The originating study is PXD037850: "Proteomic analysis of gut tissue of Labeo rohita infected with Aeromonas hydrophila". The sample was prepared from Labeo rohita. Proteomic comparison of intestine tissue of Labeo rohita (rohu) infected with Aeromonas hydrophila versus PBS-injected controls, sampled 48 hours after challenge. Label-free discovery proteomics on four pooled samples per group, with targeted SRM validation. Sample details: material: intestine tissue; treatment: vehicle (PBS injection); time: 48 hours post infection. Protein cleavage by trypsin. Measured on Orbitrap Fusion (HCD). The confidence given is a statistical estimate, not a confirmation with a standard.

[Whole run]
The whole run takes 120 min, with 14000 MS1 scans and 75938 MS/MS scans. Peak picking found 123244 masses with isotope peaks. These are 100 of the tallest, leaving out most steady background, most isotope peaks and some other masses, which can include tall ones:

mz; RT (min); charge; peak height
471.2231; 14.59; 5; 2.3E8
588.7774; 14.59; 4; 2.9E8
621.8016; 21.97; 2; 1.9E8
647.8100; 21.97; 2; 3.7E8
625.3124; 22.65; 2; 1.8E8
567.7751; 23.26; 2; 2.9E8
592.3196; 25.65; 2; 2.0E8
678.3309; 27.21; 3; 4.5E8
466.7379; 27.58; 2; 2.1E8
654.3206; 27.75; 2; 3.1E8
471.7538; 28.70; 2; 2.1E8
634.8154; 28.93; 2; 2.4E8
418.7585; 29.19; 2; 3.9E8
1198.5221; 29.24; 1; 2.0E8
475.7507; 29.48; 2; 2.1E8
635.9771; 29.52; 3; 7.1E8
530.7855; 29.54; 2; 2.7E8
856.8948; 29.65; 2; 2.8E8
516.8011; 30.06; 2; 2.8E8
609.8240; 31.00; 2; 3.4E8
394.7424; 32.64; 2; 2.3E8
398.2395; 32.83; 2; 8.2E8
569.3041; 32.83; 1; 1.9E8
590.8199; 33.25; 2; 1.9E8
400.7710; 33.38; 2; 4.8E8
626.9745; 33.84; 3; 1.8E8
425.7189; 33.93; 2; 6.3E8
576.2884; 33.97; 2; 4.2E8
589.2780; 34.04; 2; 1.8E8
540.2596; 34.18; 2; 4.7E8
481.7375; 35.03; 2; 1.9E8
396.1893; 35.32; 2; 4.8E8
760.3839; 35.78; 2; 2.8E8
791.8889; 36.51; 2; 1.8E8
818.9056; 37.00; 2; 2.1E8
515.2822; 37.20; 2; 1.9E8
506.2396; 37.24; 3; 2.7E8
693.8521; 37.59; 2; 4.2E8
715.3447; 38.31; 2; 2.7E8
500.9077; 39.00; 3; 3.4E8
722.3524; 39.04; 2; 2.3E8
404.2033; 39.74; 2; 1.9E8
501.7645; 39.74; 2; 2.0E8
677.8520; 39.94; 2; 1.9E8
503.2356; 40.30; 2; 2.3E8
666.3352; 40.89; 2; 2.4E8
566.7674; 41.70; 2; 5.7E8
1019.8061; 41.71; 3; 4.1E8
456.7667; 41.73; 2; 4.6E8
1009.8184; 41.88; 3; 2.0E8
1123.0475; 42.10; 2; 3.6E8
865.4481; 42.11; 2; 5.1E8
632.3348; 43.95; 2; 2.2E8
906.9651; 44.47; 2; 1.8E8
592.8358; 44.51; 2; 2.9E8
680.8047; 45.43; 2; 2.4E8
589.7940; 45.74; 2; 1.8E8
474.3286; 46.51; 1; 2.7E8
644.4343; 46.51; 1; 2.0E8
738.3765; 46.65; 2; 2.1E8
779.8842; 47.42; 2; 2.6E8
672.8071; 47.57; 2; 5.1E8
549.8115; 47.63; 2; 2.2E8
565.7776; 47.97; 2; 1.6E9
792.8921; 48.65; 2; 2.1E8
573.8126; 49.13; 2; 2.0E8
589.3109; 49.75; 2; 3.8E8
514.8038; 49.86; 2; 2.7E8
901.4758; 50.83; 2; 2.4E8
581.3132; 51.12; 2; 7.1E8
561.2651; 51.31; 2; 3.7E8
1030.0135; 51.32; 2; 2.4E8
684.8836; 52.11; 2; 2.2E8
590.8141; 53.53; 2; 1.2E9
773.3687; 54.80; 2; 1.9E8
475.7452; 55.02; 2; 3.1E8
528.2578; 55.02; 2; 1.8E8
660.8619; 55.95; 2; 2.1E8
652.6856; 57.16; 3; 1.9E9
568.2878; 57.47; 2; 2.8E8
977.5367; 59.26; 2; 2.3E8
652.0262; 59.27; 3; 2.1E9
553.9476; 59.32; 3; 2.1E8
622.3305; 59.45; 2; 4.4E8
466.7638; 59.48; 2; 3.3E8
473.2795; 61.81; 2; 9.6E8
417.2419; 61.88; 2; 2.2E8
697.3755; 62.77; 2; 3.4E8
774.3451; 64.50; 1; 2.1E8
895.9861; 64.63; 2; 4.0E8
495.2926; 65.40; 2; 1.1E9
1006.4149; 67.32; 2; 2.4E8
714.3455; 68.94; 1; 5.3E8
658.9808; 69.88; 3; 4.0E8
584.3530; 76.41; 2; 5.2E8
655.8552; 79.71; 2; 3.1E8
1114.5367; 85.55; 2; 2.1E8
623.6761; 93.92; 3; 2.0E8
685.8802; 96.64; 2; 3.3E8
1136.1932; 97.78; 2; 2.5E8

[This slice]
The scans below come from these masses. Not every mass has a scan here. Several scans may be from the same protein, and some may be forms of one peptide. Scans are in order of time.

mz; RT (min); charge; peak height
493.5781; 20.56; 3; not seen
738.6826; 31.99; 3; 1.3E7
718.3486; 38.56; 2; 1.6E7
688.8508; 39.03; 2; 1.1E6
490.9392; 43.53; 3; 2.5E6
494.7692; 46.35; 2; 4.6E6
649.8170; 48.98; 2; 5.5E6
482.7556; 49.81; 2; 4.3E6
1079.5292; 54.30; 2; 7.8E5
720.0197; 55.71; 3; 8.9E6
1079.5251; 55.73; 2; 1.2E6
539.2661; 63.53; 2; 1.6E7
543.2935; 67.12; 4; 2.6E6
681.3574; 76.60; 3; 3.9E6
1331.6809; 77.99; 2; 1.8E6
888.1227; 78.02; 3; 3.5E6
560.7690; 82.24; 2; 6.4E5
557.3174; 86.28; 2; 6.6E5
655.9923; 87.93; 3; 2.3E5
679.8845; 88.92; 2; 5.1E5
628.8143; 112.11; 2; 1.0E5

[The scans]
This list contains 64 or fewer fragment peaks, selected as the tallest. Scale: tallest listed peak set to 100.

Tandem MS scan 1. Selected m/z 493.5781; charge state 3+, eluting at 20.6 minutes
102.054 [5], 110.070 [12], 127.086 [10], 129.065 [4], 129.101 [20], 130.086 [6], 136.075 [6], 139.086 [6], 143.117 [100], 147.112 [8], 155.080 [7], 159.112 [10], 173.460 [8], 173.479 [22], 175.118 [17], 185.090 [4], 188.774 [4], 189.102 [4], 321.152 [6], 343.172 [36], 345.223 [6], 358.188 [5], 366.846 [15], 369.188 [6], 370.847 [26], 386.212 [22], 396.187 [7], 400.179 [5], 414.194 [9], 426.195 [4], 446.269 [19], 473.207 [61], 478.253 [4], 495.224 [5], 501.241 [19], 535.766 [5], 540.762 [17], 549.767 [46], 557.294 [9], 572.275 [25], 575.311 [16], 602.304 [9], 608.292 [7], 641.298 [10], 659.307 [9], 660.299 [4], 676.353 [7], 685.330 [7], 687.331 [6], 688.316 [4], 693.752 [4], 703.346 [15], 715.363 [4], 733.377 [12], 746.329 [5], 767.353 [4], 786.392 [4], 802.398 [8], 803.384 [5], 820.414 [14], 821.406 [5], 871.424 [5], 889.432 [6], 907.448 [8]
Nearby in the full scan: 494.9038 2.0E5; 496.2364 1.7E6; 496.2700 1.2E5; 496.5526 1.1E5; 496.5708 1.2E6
Candidate: RGGSDVSSGTETVAR, probability 0.99
Protein: Acyl-CoA dehydrogenase family member 11 (H4Q32_027168, A0ABQ8N1D4)
Fragment annotation:
- 175.118: y1 +R
- 345.223: y3 +VA
- 446.269: y4 +T
- 575.311: y5 +E
- 676.353: y6 +T
- 733.377: y7 +G
- 820.414: y8 +S
- 907.448: y9 +S
- 358.188: b4
- 473.207: b5 +D
- 572.275: b6 +V
- 659.307: b7 +S
- 746.329: b8 +S
- 557.294: y5-H2O
- 715.363: y7-H2O
- 802.398: y8-H2O
- 803.384: y8-NH3
- 889.432: y9-H2O
- 641.298: b7-H2O
- 321.152: b7-H2O^2
- 102.054: imm(E)

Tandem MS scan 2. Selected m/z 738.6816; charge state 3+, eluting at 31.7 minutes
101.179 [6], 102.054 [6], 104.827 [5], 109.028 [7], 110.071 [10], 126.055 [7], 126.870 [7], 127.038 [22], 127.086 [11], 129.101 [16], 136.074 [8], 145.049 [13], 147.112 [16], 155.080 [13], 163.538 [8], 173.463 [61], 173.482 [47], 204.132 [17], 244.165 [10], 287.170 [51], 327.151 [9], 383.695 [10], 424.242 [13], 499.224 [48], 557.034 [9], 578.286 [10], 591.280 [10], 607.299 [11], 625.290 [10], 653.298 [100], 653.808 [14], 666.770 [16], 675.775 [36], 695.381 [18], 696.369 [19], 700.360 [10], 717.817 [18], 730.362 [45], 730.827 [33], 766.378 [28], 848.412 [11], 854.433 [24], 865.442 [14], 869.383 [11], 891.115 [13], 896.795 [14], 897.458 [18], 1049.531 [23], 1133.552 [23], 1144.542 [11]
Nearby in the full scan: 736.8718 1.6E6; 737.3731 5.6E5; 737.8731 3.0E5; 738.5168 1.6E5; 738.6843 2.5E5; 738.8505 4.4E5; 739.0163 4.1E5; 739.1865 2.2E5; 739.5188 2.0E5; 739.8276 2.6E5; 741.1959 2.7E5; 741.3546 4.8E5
Candidate: none found

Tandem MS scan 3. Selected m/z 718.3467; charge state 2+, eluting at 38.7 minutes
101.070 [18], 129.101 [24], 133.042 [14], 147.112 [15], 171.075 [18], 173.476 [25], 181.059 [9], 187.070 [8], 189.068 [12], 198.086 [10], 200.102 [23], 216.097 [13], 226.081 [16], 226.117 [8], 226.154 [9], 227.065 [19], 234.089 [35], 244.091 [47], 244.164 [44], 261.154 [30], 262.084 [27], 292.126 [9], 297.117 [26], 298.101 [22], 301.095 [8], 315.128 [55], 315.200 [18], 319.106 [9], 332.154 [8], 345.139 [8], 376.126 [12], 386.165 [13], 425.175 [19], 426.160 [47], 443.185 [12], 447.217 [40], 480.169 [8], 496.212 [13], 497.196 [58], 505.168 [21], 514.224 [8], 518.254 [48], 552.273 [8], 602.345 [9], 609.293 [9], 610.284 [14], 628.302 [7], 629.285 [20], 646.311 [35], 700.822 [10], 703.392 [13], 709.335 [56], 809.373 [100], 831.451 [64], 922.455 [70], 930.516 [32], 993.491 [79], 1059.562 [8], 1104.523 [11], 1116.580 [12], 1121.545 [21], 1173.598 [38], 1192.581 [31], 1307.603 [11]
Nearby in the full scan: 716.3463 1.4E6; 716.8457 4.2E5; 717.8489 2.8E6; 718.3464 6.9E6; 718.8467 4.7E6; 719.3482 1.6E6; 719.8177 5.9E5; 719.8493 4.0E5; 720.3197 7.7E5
Candidate: QDAQALYQAGENK, probability 0.99
Protein: Annexin (H4Q32_009014, A0ABQ8M426)
Fragment annotation:
- 147.112: y1 +K
- 261.154: y2 +N
- 447.217: y4 +GE
- 518.254: y5 +A
- 646.311: y6 +Q
- 809.373: y7 +Y
- 922.455: y8 +L
- 993.491: y9 +A
- 1121.545: y10 +Q
- 1192.581: y11 +A
- 1307.603: y12 +D
- 244.091: b2 +QD
- 315.128: b3 +A
- 443.185: b4 +Q
- 514.224: b5 +A
- 129.101: y1-H2O
- 628.302: y6-H2O
- 629.285: y6-NH3
- 1104.523: y10-NH3
- 552.273: y10-H2O^2
- 226.081: b2-H2O
- 227.065: b2-NH3
- 297.117: b3-H2O
- 298.101: b3-NH3
- 425.175: b4-H2O
- 426.160: b4-NH3
- 496.212: b5-H2O
- 497.196: b5-NH3
- 609.293: b6-H2O
- 610.284: b6-NH3
- 101.070: a1
- 216.097: a2
- 709.335: parent-H2O^2
- 187.070: internal-DA
- 200.102: internal-AQ
- 292.126: internal-YQ
- 386.165: internal-DAQA
Further peaks fit a co-eluting peptide: C(cam)TGGEVGATSSLAPK/2 at m/z 717.85, with y2 244.164, b2 262.084, y3 315.200, b3 319.106, b4 376.126, b5 505.168, y6 602.345, y7 703.392, y9 831.451, y10 930.516, y11 1059.562, y12 1116.580, y13 1173.598

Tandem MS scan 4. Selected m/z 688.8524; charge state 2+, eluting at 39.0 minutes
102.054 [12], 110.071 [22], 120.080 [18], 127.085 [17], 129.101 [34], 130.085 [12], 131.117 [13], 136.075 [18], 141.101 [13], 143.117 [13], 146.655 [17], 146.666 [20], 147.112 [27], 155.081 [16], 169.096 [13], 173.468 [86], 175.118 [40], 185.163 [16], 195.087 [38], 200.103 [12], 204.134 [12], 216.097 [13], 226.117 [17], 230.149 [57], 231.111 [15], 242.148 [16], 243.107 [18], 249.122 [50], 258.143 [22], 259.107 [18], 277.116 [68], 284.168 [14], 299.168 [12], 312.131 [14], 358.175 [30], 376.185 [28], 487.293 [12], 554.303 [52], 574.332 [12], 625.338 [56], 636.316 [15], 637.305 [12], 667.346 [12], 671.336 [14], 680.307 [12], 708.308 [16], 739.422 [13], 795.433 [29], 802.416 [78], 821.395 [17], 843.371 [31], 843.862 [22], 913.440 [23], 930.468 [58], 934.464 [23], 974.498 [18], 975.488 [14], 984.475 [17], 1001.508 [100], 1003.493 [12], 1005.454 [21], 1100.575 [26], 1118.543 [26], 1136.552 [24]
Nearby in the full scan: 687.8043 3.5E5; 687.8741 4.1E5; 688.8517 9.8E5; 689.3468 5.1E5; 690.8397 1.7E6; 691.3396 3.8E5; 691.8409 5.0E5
Candidate: EFVAQNNSAQIR, probability 0.99
Protein: Protein VAC14 homolog (H4Q32_018490, A0ABQ8LCF2)
Fragment annotation:
- 175.118: y1 +R
- 487.293: y4 +AQI
- 574.332: y5 +S
- 802.416: y7 +NN
- 930.468: y8 +Q
- 1001.508: y9 +A
- 1100.575: y10 +V
- 277.116: b2 +EF
- 376.185: b3 +V
- 671.336: y6-NH3
- 913.440: y8-NH3
- 984.475: y9-NH3
- 259.107: b2-H2O
- 358.175: b3-H2O
- 102.054: a1
- 249.122: a2
- 299.168: internal-VAQ
- 120.080: imm(F)

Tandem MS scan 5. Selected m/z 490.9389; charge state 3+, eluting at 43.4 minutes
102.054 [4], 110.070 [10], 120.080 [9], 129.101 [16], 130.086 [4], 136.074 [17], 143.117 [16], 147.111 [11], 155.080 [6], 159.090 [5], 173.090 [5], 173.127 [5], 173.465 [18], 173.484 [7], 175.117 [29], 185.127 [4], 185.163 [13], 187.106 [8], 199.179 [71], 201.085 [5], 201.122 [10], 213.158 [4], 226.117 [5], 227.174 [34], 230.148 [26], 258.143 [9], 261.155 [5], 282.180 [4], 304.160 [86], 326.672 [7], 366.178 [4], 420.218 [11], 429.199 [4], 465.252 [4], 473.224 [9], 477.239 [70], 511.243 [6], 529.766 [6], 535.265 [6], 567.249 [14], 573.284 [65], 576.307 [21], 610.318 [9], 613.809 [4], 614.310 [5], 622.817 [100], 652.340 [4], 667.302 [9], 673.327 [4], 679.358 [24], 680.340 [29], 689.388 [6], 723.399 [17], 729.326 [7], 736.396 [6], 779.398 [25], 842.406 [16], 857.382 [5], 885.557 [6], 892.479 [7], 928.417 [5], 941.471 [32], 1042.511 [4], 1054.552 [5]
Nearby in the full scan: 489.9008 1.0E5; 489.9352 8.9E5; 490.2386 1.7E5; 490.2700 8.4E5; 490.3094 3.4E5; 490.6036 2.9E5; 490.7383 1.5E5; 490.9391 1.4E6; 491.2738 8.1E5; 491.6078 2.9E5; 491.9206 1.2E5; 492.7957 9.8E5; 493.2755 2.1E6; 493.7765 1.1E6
Candidate: LLVSLAQGNRDER, probability 0.99
Protein: Annexin (H4Q32_009014, A0ABQ8M426)
Fragment annotation:
- 175.117: y1 +R
- 304.160: y2 +E
- 473.224: y8^2
- 529.766: y9^2 +L
- 573.284: y10^2 +S
- 622.817: y11^2 +V
- 679.358: y12^2 +L
- 227.174: b2 +LL
- 729.326: y6-NH3
- 857.382: y7-NH3
- 928.417: y8-NH3
- 613.809: y11-H2O^2
- 199.179: a2
- 173.127: internal-SL-CO
- 185.127: internal-LA
- 185.163: internal-LV-CO
- 187.106: internal-VS
- 201.122: internal-SL
- 213.158: internal-LV
- 102.054: imm(E)
- 614.310: y11-H2O^2 iso1
Further peaks fit a co-eluting peptide: SQVHDIVLVGGSTR/3 at m/z 489.94, with y4 420.218, y5 477.239, b5 567.249, y6 576.307, y7 689.388, b7 779.398, b8 892.479

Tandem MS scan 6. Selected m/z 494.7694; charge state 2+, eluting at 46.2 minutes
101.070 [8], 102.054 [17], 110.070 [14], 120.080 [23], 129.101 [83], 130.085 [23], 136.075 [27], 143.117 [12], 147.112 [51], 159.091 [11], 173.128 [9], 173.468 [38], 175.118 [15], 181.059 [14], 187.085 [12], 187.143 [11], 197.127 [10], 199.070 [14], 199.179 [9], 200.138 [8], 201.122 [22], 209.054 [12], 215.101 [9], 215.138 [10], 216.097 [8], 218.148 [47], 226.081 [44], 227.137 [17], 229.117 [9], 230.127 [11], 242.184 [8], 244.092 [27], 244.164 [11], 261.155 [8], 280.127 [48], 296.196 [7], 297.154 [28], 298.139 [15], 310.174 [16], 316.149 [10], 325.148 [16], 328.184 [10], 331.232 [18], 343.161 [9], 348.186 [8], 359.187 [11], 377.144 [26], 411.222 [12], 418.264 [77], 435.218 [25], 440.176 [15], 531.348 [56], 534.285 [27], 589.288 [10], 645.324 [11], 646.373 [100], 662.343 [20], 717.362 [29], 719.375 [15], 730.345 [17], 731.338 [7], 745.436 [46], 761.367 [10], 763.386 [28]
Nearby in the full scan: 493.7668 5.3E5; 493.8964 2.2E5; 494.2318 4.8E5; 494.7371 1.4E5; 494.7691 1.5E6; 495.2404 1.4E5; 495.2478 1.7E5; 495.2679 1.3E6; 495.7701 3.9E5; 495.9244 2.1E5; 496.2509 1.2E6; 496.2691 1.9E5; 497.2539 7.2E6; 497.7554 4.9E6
Candidate: ENVDISLAK, probability 0.99
Protein: Annexin (H4Q32_009014, A0ABQ8M426)
Fragment annotation:
- 147.112: y1 +K
- 218.148: y2 +A
- 331.232: y3 +L
- 418.264: y4 +S
- 531.348: y5 +I
- 646.373: y6 +D
- 745.436: y7 +V
- 244.092: b2 +EN
- 343.161: b3 +V
- 129.101: y1-H2O
- 130.085: y1-NH3
- 200.138: y2-H2O
- 201.122: y2-NH3
- 226.081: b2-H2O
- 325.148: b3-H2O
- 440.176: b4-H2O
- 102.054: a1
- 216.097: a2
- 215.101: internal-VD
- 229.117: internal-DI
- 298.139: internal-DIS-H2O
- 316.149: internal-DIS
- 328.184: internal-VDI

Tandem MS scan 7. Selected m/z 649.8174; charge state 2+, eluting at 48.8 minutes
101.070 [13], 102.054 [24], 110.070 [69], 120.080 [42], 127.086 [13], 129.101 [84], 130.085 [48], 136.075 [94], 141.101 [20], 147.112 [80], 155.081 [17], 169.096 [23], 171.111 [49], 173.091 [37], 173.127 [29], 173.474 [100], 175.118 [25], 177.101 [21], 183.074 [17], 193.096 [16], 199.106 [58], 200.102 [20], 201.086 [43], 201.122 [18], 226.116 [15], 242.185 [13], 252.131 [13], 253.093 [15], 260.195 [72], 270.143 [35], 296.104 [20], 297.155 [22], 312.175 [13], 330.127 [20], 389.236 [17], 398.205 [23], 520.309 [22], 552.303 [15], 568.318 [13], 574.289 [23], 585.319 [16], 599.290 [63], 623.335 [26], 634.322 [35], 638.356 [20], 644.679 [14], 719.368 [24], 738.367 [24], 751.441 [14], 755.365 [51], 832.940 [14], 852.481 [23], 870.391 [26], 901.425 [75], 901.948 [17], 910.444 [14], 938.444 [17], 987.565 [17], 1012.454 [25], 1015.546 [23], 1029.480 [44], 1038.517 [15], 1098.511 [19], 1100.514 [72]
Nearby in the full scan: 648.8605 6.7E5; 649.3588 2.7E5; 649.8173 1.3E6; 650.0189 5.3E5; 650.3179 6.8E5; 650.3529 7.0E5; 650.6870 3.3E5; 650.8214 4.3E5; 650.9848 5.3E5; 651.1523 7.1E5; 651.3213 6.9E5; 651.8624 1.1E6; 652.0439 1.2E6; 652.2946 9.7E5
Candidate: TPAQYDAYELK, probability 0.99
Protein: Annexin (H4Q32_009014, A0ABQ8M426)
Fragment annotation:
- 147.112: y1 +K
- 260.195: y2 +L
- 389.236: y3 +E
- 552.303: y4 +Y
- 623.335: y5 +A
- 312.175: y5^2
- 738.367: y6 +D
- 901.425: y7 +Y
- 1029.480: y8 +Q
- 1100.514: y9 +A
- 599.290: y10^2 +P
- 199.106: b2 +TP
- 270.143: b3 +A
- 398.205: b4 +Q
- 129.101: y1-H2O
- 130.085: y1-NH3
- 242.185: y2-H2O
- 1012.454: y8-NH3
- 252.131: b3-H2O
- 171.111: a2
- 141.101: internal-PA-CO
- 169.096: internal-PA
- 200.102: internal-AQ
- 297.155: internal-PAQ
- 101.070: imm(Q)
- 102.054: imm(E)
- 136.075: imm(Y)

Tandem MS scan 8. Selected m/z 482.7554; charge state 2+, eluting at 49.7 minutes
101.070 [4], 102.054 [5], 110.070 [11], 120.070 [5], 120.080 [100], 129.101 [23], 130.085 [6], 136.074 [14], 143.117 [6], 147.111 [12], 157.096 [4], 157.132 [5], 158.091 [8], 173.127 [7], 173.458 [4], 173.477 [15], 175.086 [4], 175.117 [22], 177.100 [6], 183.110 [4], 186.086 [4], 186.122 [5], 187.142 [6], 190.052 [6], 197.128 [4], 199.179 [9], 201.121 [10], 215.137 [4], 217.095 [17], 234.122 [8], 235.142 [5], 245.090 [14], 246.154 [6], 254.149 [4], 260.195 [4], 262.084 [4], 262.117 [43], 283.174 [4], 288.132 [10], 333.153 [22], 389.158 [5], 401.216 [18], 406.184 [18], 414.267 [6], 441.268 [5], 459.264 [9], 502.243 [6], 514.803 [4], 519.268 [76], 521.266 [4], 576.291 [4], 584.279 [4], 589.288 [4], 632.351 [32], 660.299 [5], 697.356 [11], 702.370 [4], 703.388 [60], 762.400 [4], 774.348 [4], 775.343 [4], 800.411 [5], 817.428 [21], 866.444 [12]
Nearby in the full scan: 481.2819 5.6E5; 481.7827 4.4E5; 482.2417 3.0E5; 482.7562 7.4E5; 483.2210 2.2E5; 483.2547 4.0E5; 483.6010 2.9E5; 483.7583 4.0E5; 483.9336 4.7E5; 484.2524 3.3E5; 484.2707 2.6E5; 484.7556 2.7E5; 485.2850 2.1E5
Candidate: FNAILC(cam)AR, probability 0.99
Protein: Annexin (H4Q32_009014, A0ABQ8M426)
Fragment annotation:
- 175.117: y1 +R
- 246.154: y2 +A
- 406.184: y3 +C(cam)
- 519.268: y4 +L
- 632.351: y5 +I
- 703.388: y6 +A
- 817.428: y7 +N
- 262.117: b2 +FN
- 333.153: b3 +A
- 158.091: y1-NH3
- 389.158: y3-NH3
- 502.243: y4-NH3
- 245.090: b2-NH3
- 234.122: a2
- 186.086: internal-NA
- 120.080: imm(F)

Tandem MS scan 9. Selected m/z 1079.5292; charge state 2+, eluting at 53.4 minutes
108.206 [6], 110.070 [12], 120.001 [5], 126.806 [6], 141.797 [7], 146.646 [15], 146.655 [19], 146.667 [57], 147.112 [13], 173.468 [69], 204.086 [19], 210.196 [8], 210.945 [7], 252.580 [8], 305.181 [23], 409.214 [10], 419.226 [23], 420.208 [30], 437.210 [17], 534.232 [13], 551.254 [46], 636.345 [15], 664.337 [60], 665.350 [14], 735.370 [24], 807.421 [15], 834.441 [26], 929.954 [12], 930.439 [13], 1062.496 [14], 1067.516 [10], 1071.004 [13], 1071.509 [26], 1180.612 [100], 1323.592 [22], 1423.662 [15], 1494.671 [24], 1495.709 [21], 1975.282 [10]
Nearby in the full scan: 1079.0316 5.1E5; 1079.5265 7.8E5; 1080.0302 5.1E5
Candidate: LGEHNIAVNEGSEQFIDSAK, probability 0.90
Protein: trypsin (ROHU_005025, A0A498N7L6)
Fragment annotation:
- 147.112: y1 +K
- 305.181: y3 +SA
- 420.208: y4 +D
- 1423.662: y13
- 929.954: y17^2
- 437.210: b4
- 551.254: b5 +N
- 664.337: b6 +I
- 735.370: b7 +A
- 834.441: b8 +V
- 534.232: b5-NH3
- 409.214: a4
- 636.345: a6
- 1071.004: parent-NH3^2
- 110.070: imm(H)
- 1071.509: parent-NH3^2 iso1

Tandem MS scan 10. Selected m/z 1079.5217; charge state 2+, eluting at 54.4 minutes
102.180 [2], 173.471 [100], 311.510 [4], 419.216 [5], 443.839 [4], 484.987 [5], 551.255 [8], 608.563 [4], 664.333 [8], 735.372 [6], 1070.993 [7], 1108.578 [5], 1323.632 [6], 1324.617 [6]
The same precursor as scan 9. Recurring here: scan 9's b5, b6 and b7.
Candidate: LGEHNIAVNEGSEQFIDSAK, probability 0.60
Protein: trypsin (ROHU_005025, A0A498N7L6), if the peptide is right
Fragment annotation:
- 1324.617: y12
- 551.255: b5
- 664.333: b6 +I
- 735.372: b7 +A
- 1070.993: parent-NH3^2

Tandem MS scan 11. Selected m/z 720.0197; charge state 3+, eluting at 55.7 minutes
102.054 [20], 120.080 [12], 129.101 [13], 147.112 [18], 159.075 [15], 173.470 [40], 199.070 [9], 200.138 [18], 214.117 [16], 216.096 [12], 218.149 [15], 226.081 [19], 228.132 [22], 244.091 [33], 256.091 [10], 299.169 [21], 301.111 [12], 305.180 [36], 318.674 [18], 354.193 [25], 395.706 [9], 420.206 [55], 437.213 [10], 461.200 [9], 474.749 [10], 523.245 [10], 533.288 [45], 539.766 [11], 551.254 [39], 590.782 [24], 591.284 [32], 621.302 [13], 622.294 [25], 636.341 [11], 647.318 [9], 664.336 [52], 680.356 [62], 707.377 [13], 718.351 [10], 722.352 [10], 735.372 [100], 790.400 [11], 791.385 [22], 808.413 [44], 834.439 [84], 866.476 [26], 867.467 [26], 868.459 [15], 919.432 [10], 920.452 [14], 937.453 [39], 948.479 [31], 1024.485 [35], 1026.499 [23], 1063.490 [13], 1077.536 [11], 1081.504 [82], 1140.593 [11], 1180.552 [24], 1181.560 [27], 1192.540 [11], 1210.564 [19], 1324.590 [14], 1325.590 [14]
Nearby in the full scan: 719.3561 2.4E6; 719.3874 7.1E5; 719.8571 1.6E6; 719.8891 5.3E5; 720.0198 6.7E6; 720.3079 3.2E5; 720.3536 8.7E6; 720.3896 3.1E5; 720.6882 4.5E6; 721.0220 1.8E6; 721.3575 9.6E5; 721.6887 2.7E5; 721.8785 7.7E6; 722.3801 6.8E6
The same neutral mass as scan 9, at another charge, but 2 min later. The peaks in common include that scan's b4, b5, b6, b7, b8, y1, y3 and y4.
Candidate: LGEHNIAVNEGSEQFIDSAK, probability 0.99
Protein: trypsin (ROHU_005025, A0A498N7L6)
Fragment annotation:
- 147.112: y1 +K
- 218.149: y2 +A
- 305.180: y3 +S
- 420.206: y4 +D
- 533.288: y5 +I
- 680.356: y6 +F
- 808.413: y7 +Q
- 937.453: y8 +E
- 1024.485: y9 +S
- 1081.504: y10 +G
- 1324.590: y12 +NE
- 437.213: b4
- 551.254: b5 +N
- 664.336: b6 +I
- 735.372: b7 +A
- 834.439: b8 +V
- 948.479: b9 +N
- 474.749: b9^2
- 129.101: y1-H2O
- 200.138: y2-H2O
- 790.400: y7-H2O
- 791.385: y7-NH3
- 395.706: y7-H2O^2
- 1063.490: y10-H2O
- 1192.540: y11-H2O
- 718.351: b7-NH3
- 636.341: a6
- 707.377: a7
- 159.075: internal-SA
- 214.117: internal-VN
- 216.096: internal-NE-CO
- 226.081: internal-NE-H2O
- 228.132: internal-NI
- 244.091: internal-NE
- 299.169: internal-NIA
- 301.111: internal-NEG
- 102.054: imm(E)
- 120.080: imm(F)
- 1325.590: y12 iso1

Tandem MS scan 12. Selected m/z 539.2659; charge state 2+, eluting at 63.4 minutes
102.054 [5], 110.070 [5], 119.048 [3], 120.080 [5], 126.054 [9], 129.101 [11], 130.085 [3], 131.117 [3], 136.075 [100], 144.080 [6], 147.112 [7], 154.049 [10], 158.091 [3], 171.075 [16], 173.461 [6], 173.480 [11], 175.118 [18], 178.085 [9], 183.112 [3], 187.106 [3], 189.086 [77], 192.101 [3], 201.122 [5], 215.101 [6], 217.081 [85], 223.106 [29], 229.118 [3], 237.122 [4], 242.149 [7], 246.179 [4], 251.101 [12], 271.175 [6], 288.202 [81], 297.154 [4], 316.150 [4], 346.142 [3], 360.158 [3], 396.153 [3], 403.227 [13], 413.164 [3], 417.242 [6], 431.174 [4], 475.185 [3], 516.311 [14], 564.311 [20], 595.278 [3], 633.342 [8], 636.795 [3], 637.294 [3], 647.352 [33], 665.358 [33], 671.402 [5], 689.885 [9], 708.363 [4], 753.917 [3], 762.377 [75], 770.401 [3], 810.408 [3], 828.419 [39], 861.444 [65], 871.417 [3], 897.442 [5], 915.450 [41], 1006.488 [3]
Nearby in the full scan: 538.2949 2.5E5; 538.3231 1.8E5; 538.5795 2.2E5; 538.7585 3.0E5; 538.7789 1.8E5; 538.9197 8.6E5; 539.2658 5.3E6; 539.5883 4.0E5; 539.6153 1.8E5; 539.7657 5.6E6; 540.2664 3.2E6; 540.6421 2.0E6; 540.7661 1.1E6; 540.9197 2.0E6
Candidate: SEVDMLDIR, probability 0.99
Protein: Annexin (H4Q32_009014, A0ABQ8M426)
Fragment annotation:
- 175.118: y1 +R
- 288.202: y2 +I
- 403.227: y3 +D
- 516.311: y4 +L
- 647.352: y5 +M
- 762.377: y6 +D
- 861.444: y7 +V
- 217.081: b2 +SE
- 316.150: b3 +V
- 431.174: b4 +D
- 158.091: y1-NH3
- 271.175: y2-NH3
- 413.164: b4-H2O
- 189.086: a2
- 187.106: internal-VD-CO
- 201.122: internal-EV-CO
- 215.101: internal-VD
- 229.118: internal-EV
- 346.142: internal-VDM
- 360.158: internal-DML
- 475.185: internal-EVDM
- 102.054: imm(E)
Further peaks fit a co-eluting peptide: YSYTFELR/2 at m/z 539.76, with b2 251.101, y3 417.242, y4 564.311, y5 665.358, y6 828.419, y7 915.450

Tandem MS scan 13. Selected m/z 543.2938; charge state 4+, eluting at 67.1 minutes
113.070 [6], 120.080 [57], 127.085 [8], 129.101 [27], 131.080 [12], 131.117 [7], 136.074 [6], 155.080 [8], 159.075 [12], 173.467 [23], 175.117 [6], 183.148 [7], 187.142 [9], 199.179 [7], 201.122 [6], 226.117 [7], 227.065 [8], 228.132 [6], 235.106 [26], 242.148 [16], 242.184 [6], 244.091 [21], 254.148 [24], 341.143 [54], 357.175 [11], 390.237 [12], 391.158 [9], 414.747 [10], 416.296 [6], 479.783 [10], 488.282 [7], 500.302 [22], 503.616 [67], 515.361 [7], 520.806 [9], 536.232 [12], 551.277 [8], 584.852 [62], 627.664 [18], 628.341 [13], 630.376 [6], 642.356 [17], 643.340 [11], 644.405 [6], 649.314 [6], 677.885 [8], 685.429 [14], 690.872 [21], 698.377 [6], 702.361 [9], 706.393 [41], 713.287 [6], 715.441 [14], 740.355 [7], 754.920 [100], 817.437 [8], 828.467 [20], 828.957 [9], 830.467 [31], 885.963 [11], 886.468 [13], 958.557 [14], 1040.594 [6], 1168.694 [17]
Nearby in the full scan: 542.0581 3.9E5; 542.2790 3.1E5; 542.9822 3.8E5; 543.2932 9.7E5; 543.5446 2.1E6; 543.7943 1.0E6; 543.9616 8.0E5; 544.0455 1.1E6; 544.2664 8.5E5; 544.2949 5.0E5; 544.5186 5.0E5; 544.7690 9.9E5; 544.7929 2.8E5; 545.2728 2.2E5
Candidate: GTIQDFPGADPLKDAEVLRK, probability 0.99
Protein: Annexin (H4Q32_009014, A0ABQ8M426)
Fragment annotation:
- 416.296: y3 +LRK
- 515.361: y4 +V
- 644.405: y5 +E
- 715.441: y6 +A
- 830.467: y7 +D
- 958.557: y8 +K
- 479.783: y8^2
- 1168.694: y10 +PL
- 584.852: y10^2
- 390.237: y10^3
- 677.885: y12^2 +AD
- 706.393: y13^2 +G
- 754.920: y14^2 +P
- 503.616: y14^3
- 885.963: y16^2 +DF
- 159.075: b2 +GT
- 129.101: y1-H2O
- 254.148: b3-H2O
- 131.080: a2
- 127.085: internal-PG-CO
- 155.080: internal-PG
- 226.117: internal-PGA
- 242.148: internal-IQ
- 242.184: internal-LK
- 244.091: internal-QD
- 341.143: internal-PGAD
- 357.175: internal-IQD
- 391.158: internal-QDF
- 551.277: internal-PGADPL
- 120.080: imm(F)
- 886.468: y16^2 iso1

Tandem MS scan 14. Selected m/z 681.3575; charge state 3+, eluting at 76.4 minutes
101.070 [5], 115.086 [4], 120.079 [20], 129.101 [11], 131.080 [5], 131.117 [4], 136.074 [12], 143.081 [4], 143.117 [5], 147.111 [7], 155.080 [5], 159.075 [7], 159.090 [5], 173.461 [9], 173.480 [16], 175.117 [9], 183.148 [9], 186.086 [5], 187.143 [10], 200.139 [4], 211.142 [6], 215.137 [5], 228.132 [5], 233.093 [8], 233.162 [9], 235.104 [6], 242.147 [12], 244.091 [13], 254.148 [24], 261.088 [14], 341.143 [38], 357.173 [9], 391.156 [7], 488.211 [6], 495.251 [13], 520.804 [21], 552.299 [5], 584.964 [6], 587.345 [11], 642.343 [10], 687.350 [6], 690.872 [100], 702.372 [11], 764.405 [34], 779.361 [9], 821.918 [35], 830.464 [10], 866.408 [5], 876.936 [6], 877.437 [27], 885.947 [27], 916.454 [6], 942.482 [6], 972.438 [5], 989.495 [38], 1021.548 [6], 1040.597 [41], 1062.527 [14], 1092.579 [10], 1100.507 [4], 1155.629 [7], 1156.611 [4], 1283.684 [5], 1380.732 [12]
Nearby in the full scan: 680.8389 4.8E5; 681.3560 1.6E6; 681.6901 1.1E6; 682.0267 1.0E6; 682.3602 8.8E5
Against scan 13, this peptide measures about 128.10 Da lighter. The peaks in common include that scan's b2. Moved by the same mass, divided by the ion's charge: scan 13's y6 to 587.345 (y5 here), y7 to 702.372 (y6 here), y8 to 830.464 (y7 here), y10 to 1040.597 (y9 here), y10^2 to 520.804 (y9^2 here).
Candidate: GTIQDFPGADPLKDAEVLR, probability 0.99
Protein: Annexin (H4Q32_009014, A0ABQ8M426)
Fragment annotation:
- 175.117: y1 +R
- 587.345: y5
- 702.372: y6 +D
- 830.464: y7 +K
- 1040.597: y9 +PL
- 520.804: y9^2
- 1155.629: y10 +D
- 1283.684: y12 +GA
- 642.343: y12^2
- 1380.732: y13 +P
- 690.872: y13^2
- 764.405: y14^2 +F
- 821.918: y15^2 +D
- 885.947: y16^2 +Q
- 942.482: y17^2 +I
- 159.075: b2 +GT
- 876.936: y16-H2O^2
- 877.437: y16-NH3^2
- 254.148: b3-H2O
- 131.080: a2
- 155.080: internal-PG
- 183.148: internal-PL-CO
- 187.143: internal-TI-CO
- 211.142: internal-PL
- 215.137: internal-TI
- 242.147: internal-IQ
- 244.091: internal-QD
- 341.143: internal-PGAD
- 357.173: internal-IQD
- 391.156: internal-QDF
- 488.211: internal-QDFP
- 101.070: imm(Q)
- 120.079: imm(F)

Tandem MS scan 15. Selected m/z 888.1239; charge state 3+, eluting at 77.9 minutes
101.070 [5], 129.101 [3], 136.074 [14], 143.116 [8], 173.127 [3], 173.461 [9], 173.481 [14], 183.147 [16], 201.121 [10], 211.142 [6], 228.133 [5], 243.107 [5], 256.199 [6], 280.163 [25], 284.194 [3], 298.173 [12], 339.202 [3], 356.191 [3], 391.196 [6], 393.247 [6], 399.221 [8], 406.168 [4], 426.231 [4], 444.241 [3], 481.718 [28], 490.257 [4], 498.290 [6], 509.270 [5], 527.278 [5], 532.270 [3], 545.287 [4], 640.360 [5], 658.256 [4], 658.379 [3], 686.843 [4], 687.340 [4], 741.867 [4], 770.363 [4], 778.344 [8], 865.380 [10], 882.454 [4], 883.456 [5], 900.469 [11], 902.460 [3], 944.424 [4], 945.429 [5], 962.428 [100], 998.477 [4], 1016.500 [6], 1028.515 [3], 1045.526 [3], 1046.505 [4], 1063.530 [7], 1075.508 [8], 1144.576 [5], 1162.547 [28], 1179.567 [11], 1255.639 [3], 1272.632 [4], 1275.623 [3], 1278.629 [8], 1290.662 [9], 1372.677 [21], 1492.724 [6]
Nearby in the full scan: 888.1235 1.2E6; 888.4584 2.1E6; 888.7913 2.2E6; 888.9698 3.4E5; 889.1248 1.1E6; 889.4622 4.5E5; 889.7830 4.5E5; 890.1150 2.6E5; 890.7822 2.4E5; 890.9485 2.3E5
Candidate: LSTAATLNQYVQPISLPSGC(cam)ANAGTK, probability 0.99
Protein: trypsin (ROHU_005025, A0A498N7L6)
Fragment annotation:
- 490.257: y5
- 778.344: y8 +GC(cam)A
- 865.380: y9 +S
- 962.428: y10 +P
- 481.718: y10^2
- 1075.508: y11 +L
- 1162.547: y12 +S
- 1275.623: y13 +I
- 1372.677: y14 +P
- 686.843: y14^2
- 201.121: b2 +LS
- 444.241: b5 +TAA
- 545.287: b6 +T
- 658.379: b7 +L
- 900.469: b9 +NQ
- 1063.530: b10 +Y
- 1290.662: b12 +VQ
- 129.101: y1-H2O
- 944.424: y10-H2O
- 741.867: y15-H2O^2
- 426.231: b5-H2O
- 527.278: b6-H2O
- 640.360: b7-H2O
- 1045.526: b10-H2O
- 1046.505: b10-NH3
- 1144.576: b11-H2O
- 173.127: a2
- 183.147: internal-PI-CO
- 211.142: internal-PI
- 228.133: internal-LN
- 243.107: internal-NQ
- 280.163: internal-PIS-H2O
- 298.173: internal-PIS
- 339.202: internal-QPI
- 356.191: internal-LNQ
- 391.196: internal-QYV
- 406.168: internal-NQY
- 101.070: imm(Q)
- 136.074: imm(Y)
- 687.340: y14^2 iso1
- 945.429: y10-H2O iso1

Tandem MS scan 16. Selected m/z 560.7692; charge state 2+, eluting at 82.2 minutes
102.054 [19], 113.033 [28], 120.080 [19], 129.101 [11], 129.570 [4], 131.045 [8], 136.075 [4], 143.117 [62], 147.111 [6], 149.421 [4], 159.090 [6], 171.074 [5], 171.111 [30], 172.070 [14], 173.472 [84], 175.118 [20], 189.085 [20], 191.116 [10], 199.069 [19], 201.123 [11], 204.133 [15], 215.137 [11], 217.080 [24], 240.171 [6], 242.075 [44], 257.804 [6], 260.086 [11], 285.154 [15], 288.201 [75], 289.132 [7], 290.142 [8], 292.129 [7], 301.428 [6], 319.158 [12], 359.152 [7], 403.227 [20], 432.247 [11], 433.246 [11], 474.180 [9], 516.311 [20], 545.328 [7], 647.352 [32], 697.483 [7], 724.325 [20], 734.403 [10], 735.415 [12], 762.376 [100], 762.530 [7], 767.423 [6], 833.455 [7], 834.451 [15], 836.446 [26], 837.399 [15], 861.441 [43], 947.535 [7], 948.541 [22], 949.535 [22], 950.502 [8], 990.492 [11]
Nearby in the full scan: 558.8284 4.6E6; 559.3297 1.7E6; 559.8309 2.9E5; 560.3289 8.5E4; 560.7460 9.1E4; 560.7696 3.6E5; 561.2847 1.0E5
Relative to scan 12, this peptide measures about 43.01 Da heavier. The peaks in common include scan 12's y1, y2, y3, y4, y5, y6 and y7. Shifted by that mass: scan 12's b2 to 260.086, b3 to 359.152, b4 to 474.180.
Candidate: (carb)-SEVDMLDIR, probability 0.90
Protein: Annexin (H4Q32_009014, A0ABQ8M426)
Fragment annotation:
- 175.118: y1 +R
- 288.201: y2 +I
- 403.227: y3 +D
- 516.311: y4 +L
- 647.352: y5 +M
- 762.376: y6 +D
- 861.441: y7 +V
- 990.492: y8 +E
- 131.045: b1 +(carb)-S
- 260.086: b2 +E
- 359.152: b3 +V
- 474.180: b4 +D
- 242.075: b2-H2O
- 102.054: imm(E)

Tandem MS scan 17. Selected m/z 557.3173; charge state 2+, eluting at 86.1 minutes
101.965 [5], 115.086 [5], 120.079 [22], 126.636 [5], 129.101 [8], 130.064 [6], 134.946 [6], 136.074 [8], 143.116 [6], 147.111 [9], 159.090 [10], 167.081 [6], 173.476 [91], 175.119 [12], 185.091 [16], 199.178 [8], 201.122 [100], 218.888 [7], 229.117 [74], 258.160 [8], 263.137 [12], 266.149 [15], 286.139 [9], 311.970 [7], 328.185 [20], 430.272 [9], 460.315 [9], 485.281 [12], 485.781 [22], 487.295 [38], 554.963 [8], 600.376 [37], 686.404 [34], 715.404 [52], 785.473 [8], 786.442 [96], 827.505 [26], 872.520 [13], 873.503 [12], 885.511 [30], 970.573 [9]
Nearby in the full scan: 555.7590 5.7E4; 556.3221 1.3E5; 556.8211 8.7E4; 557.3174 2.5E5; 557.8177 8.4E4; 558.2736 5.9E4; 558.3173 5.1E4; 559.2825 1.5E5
Candidate: DLVADLGAAIR, probability 0.99
Protein: Alpha-L-fucosidase (ROHU_006793, A0A498N0H5)
Fragment annotation:
- 175.119: y1 +R
- 430.272: y4 +AAI
- 487.295: y5 +G
- 600.376: y6 +L
- 715.404: y7 +D
- 786.442: y8 +A
- 885.511: y9 +V
- 229.117: b2 +DL
- 328.185: b3 +V
- 201.122: a2
- 286.139: internal-VAD

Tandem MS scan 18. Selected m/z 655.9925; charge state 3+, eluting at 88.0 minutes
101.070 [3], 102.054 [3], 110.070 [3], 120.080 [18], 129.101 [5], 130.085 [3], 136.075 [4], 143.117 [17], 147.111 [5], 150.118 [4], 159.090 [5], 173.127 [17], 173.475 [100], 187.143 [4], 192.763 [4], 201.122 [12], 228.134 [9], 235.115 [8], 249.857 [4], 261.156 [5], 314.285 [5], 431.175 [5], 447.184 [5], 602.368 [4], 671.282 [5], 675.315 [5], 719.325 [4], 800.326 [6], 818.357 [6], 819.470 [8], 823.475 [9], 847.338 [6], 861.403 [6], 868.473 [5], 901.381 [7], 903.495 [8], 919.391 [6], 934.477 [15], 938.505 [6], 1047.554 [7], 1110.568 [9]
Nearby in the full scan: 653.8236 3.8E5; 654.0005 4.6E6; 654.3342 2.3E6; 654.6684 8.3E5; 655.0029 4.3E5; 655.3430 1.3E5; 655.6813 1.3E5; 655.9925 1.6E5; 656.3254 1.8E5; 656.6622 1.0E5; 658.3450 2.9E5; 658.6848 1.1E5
Candidate: HPSFDSFTLDSDIMLIK, probability 0.99
Protein: trypsin (ROHU_005025, A0A498N7L6)
Fragment annotation:
- 147.111: y1 +K
- 187.143: y3^2 +LI
- 819.470: y7
- 934.477: y8 +D
- 235.115: b2 +HP
- 671.282: b6
- 818.357: b7 +F
- 919.391: b8 +T
- 129.101: y1-H2O
- 130.085: y1-NH3
- 800.326: b7-H2O
- 901.381: b8-H2O
- 431.175: internal-LDSD
- 447.184: internal-PSFD
- 110.070: imm(H)
- 120.080: imm(F)

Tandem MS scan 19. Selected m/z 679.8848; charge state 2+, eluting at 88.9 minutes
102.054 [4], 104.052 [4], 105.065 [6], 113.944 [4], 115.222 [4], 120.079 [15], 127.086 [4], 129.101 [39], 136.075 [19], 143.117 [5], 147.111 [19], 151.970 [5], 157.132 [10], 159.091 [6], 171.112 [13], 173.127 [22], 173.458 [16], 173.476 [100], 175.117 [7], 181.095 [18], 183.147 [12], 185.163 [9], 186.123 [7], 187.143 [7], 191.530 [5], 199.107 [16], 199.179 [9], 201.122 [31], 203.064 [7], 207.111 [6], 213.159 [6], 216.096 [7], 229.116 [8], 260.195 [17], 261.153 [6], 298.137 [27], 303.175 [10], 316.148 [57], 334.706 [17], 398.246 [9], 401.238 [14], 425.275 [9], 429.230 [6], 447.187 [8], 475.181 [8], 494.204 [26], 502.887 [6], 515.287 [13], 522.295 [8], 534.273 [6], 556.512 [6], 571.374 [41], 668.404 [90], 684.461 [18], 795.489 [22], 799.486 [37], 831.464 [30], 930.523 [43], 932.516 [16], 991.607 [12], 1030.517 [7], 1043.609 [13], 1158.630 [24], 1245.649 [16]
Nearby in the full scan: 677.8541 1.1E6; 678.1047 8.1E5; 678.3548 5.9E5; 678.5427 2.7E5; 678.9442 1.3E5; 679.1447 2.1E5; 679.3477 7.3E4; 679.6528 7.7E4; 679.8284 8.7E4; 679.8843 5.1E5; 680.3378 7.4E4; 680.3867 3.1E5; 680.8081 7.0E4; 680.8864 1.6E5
Candidate: LSDLMDLPTIIK, probability 0.99
Protein: Alpha-L-fucosidase (ROHU_006793, A0A498N0H5)
Fragment annotation:
- 147.111: y1 +K
- 260.195: y2 +I
- 571.374: y5 +PTI
- 684.461: y6 +L
- 799.486: y7 +D
- 930.523: y8 +M
- 1043.609: y9 +L
- 1158.630: y10 +D
- 201.122: b2 +LS
- 316.148: b3 +D
- 429.230: b4 +L
- 129.101: y1-H2O
- 298.137: b3-H2O
- 173.127: a2
- 401.238: a4
- 425.275: internal-LPTI
- 447.187: internal-SDLM
- 475.181: internal-DLMD
- 104.052: imm(M)

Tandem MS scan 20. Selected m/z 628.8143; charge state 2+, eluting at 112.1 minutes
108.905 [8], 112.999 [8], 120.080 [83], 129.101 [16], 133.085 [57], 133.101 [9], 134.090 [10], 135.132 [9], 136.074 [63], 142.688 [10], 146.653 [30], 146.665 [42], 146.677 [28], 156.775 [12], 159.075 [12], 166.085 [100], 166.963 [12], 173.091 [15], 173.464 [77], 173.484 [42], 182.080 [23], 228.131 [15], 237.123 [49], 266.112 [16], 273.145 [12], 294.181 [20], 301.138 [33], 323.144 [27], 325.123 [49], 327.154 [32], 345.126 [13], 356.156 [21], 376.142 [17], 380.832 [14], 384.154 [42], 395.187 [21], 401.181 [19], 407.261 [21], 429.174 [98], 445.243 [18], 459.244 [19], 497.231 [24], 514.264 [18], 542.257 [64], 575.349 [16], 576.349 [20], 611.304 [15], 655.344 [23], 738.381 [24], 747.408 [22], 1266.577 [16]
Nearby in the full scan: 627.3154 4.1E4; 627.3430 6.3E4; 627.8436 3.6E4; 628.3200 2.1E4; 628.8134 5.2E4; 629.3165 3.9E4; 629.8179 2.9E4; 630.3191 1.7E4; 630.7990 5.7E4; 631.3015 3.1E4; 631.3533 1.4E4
Candidate: not identified

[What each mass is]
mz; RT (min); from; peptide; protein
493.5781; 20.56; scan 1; RGGSDVSSGTETVAR; Acyl-CoA dehydrogenase family member 11 (A0ABQ8N1D4)
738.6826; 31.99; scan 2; unlabelled; -
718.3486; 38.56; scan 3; QDAQALYQAGENK; Annexin (A0ABQ8M426)
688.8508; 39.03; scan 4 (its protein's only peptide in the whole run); EFVAQNNSAQIR; Protein VAC14 homolog (A0ABQ8LCF2) (rests on one peptide)
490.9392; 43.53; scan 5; LLVSLAQGNRDER; Annexin (A0ABQ8M426)
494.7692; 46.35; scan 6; ENVDISLAK; Annexin (A0ABQ8M426)
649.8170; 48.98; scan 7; TPAQYDAYELK; Annexin (A0ABQ8M426)
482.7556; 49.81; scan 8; FNAILC(cam)AR; Annexin (A0ABQ8M426)
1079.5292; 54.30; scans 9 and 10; LGEHNIAVNEGSEQFIDSAK; trypsin (A0A498N7L6)
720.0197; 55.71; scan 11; LGEHNIAVNEGSEQFIDSAK; trypsin (A0A498N7L6)
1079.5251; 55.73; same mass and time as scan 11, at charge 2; LGEHNIAVNEGSEQFIDSAK; trypsin (A0A498N7L6)
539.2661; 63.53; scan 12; SEVDMLDIR; Annexin (A0ABQ8M426)
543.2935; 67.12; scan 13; GTIQDFPGADPLKDAEVLRK; Annexin (A0ABQ8M426)
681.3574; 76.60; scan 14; GTIQDFPGADPLKDAEVLR; Annexin (A0ABQ8M426)
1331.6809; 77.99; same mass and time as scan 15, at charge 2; LSTAATLNQYVQPISLPSGC(cam)ANAGTK; trypsin (A0A498N7L6)
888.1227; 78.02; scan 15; LSTAATLNQYVQPISLPSGC(cam)ANAGTK; trypsin (A0A498N7L6)
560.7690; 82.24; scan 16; (carb)-SEVDMLDIR; Annexin (A0ABQ8M426)
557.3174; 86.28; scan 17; DLVADLGAAIR; Alpha-L-fucosidase (A0A498N0H5)
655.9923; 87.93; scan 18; HPSFDSFTLDSDIMLIK; trypsin (A0A498N7L6)
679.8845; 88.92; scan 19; LSDLMDLPTIIK; Alpha-L-fucosidase (A0A498N0H5)
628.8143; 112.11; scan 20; unlabelled; -

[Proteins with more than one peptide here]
- Scans 3, 5, 6, 7, 8, 12, 13, 14 and 16: 8 peptides of Annexin (H4Q32_009014, A0ABQ8M426). These scans cover residues 235-254, 315-325, 380-414, 422-429 and 505-513 of its 548 residues.
- Scans 9, 11, 15 and 18: 3 peptides of trypsin (ROHU_005025, A0A498N7L6). These scans cover residues 70-89 and 93-135 of its 242 residues. Scan 10 may belong here too.
- Scans 17 and 19: 2 peptides of Alpha-L-fucosidase (ROHU_006793, A0A498N0H5). These scans cover residues 151-161 and 300-311 of its 451 residues.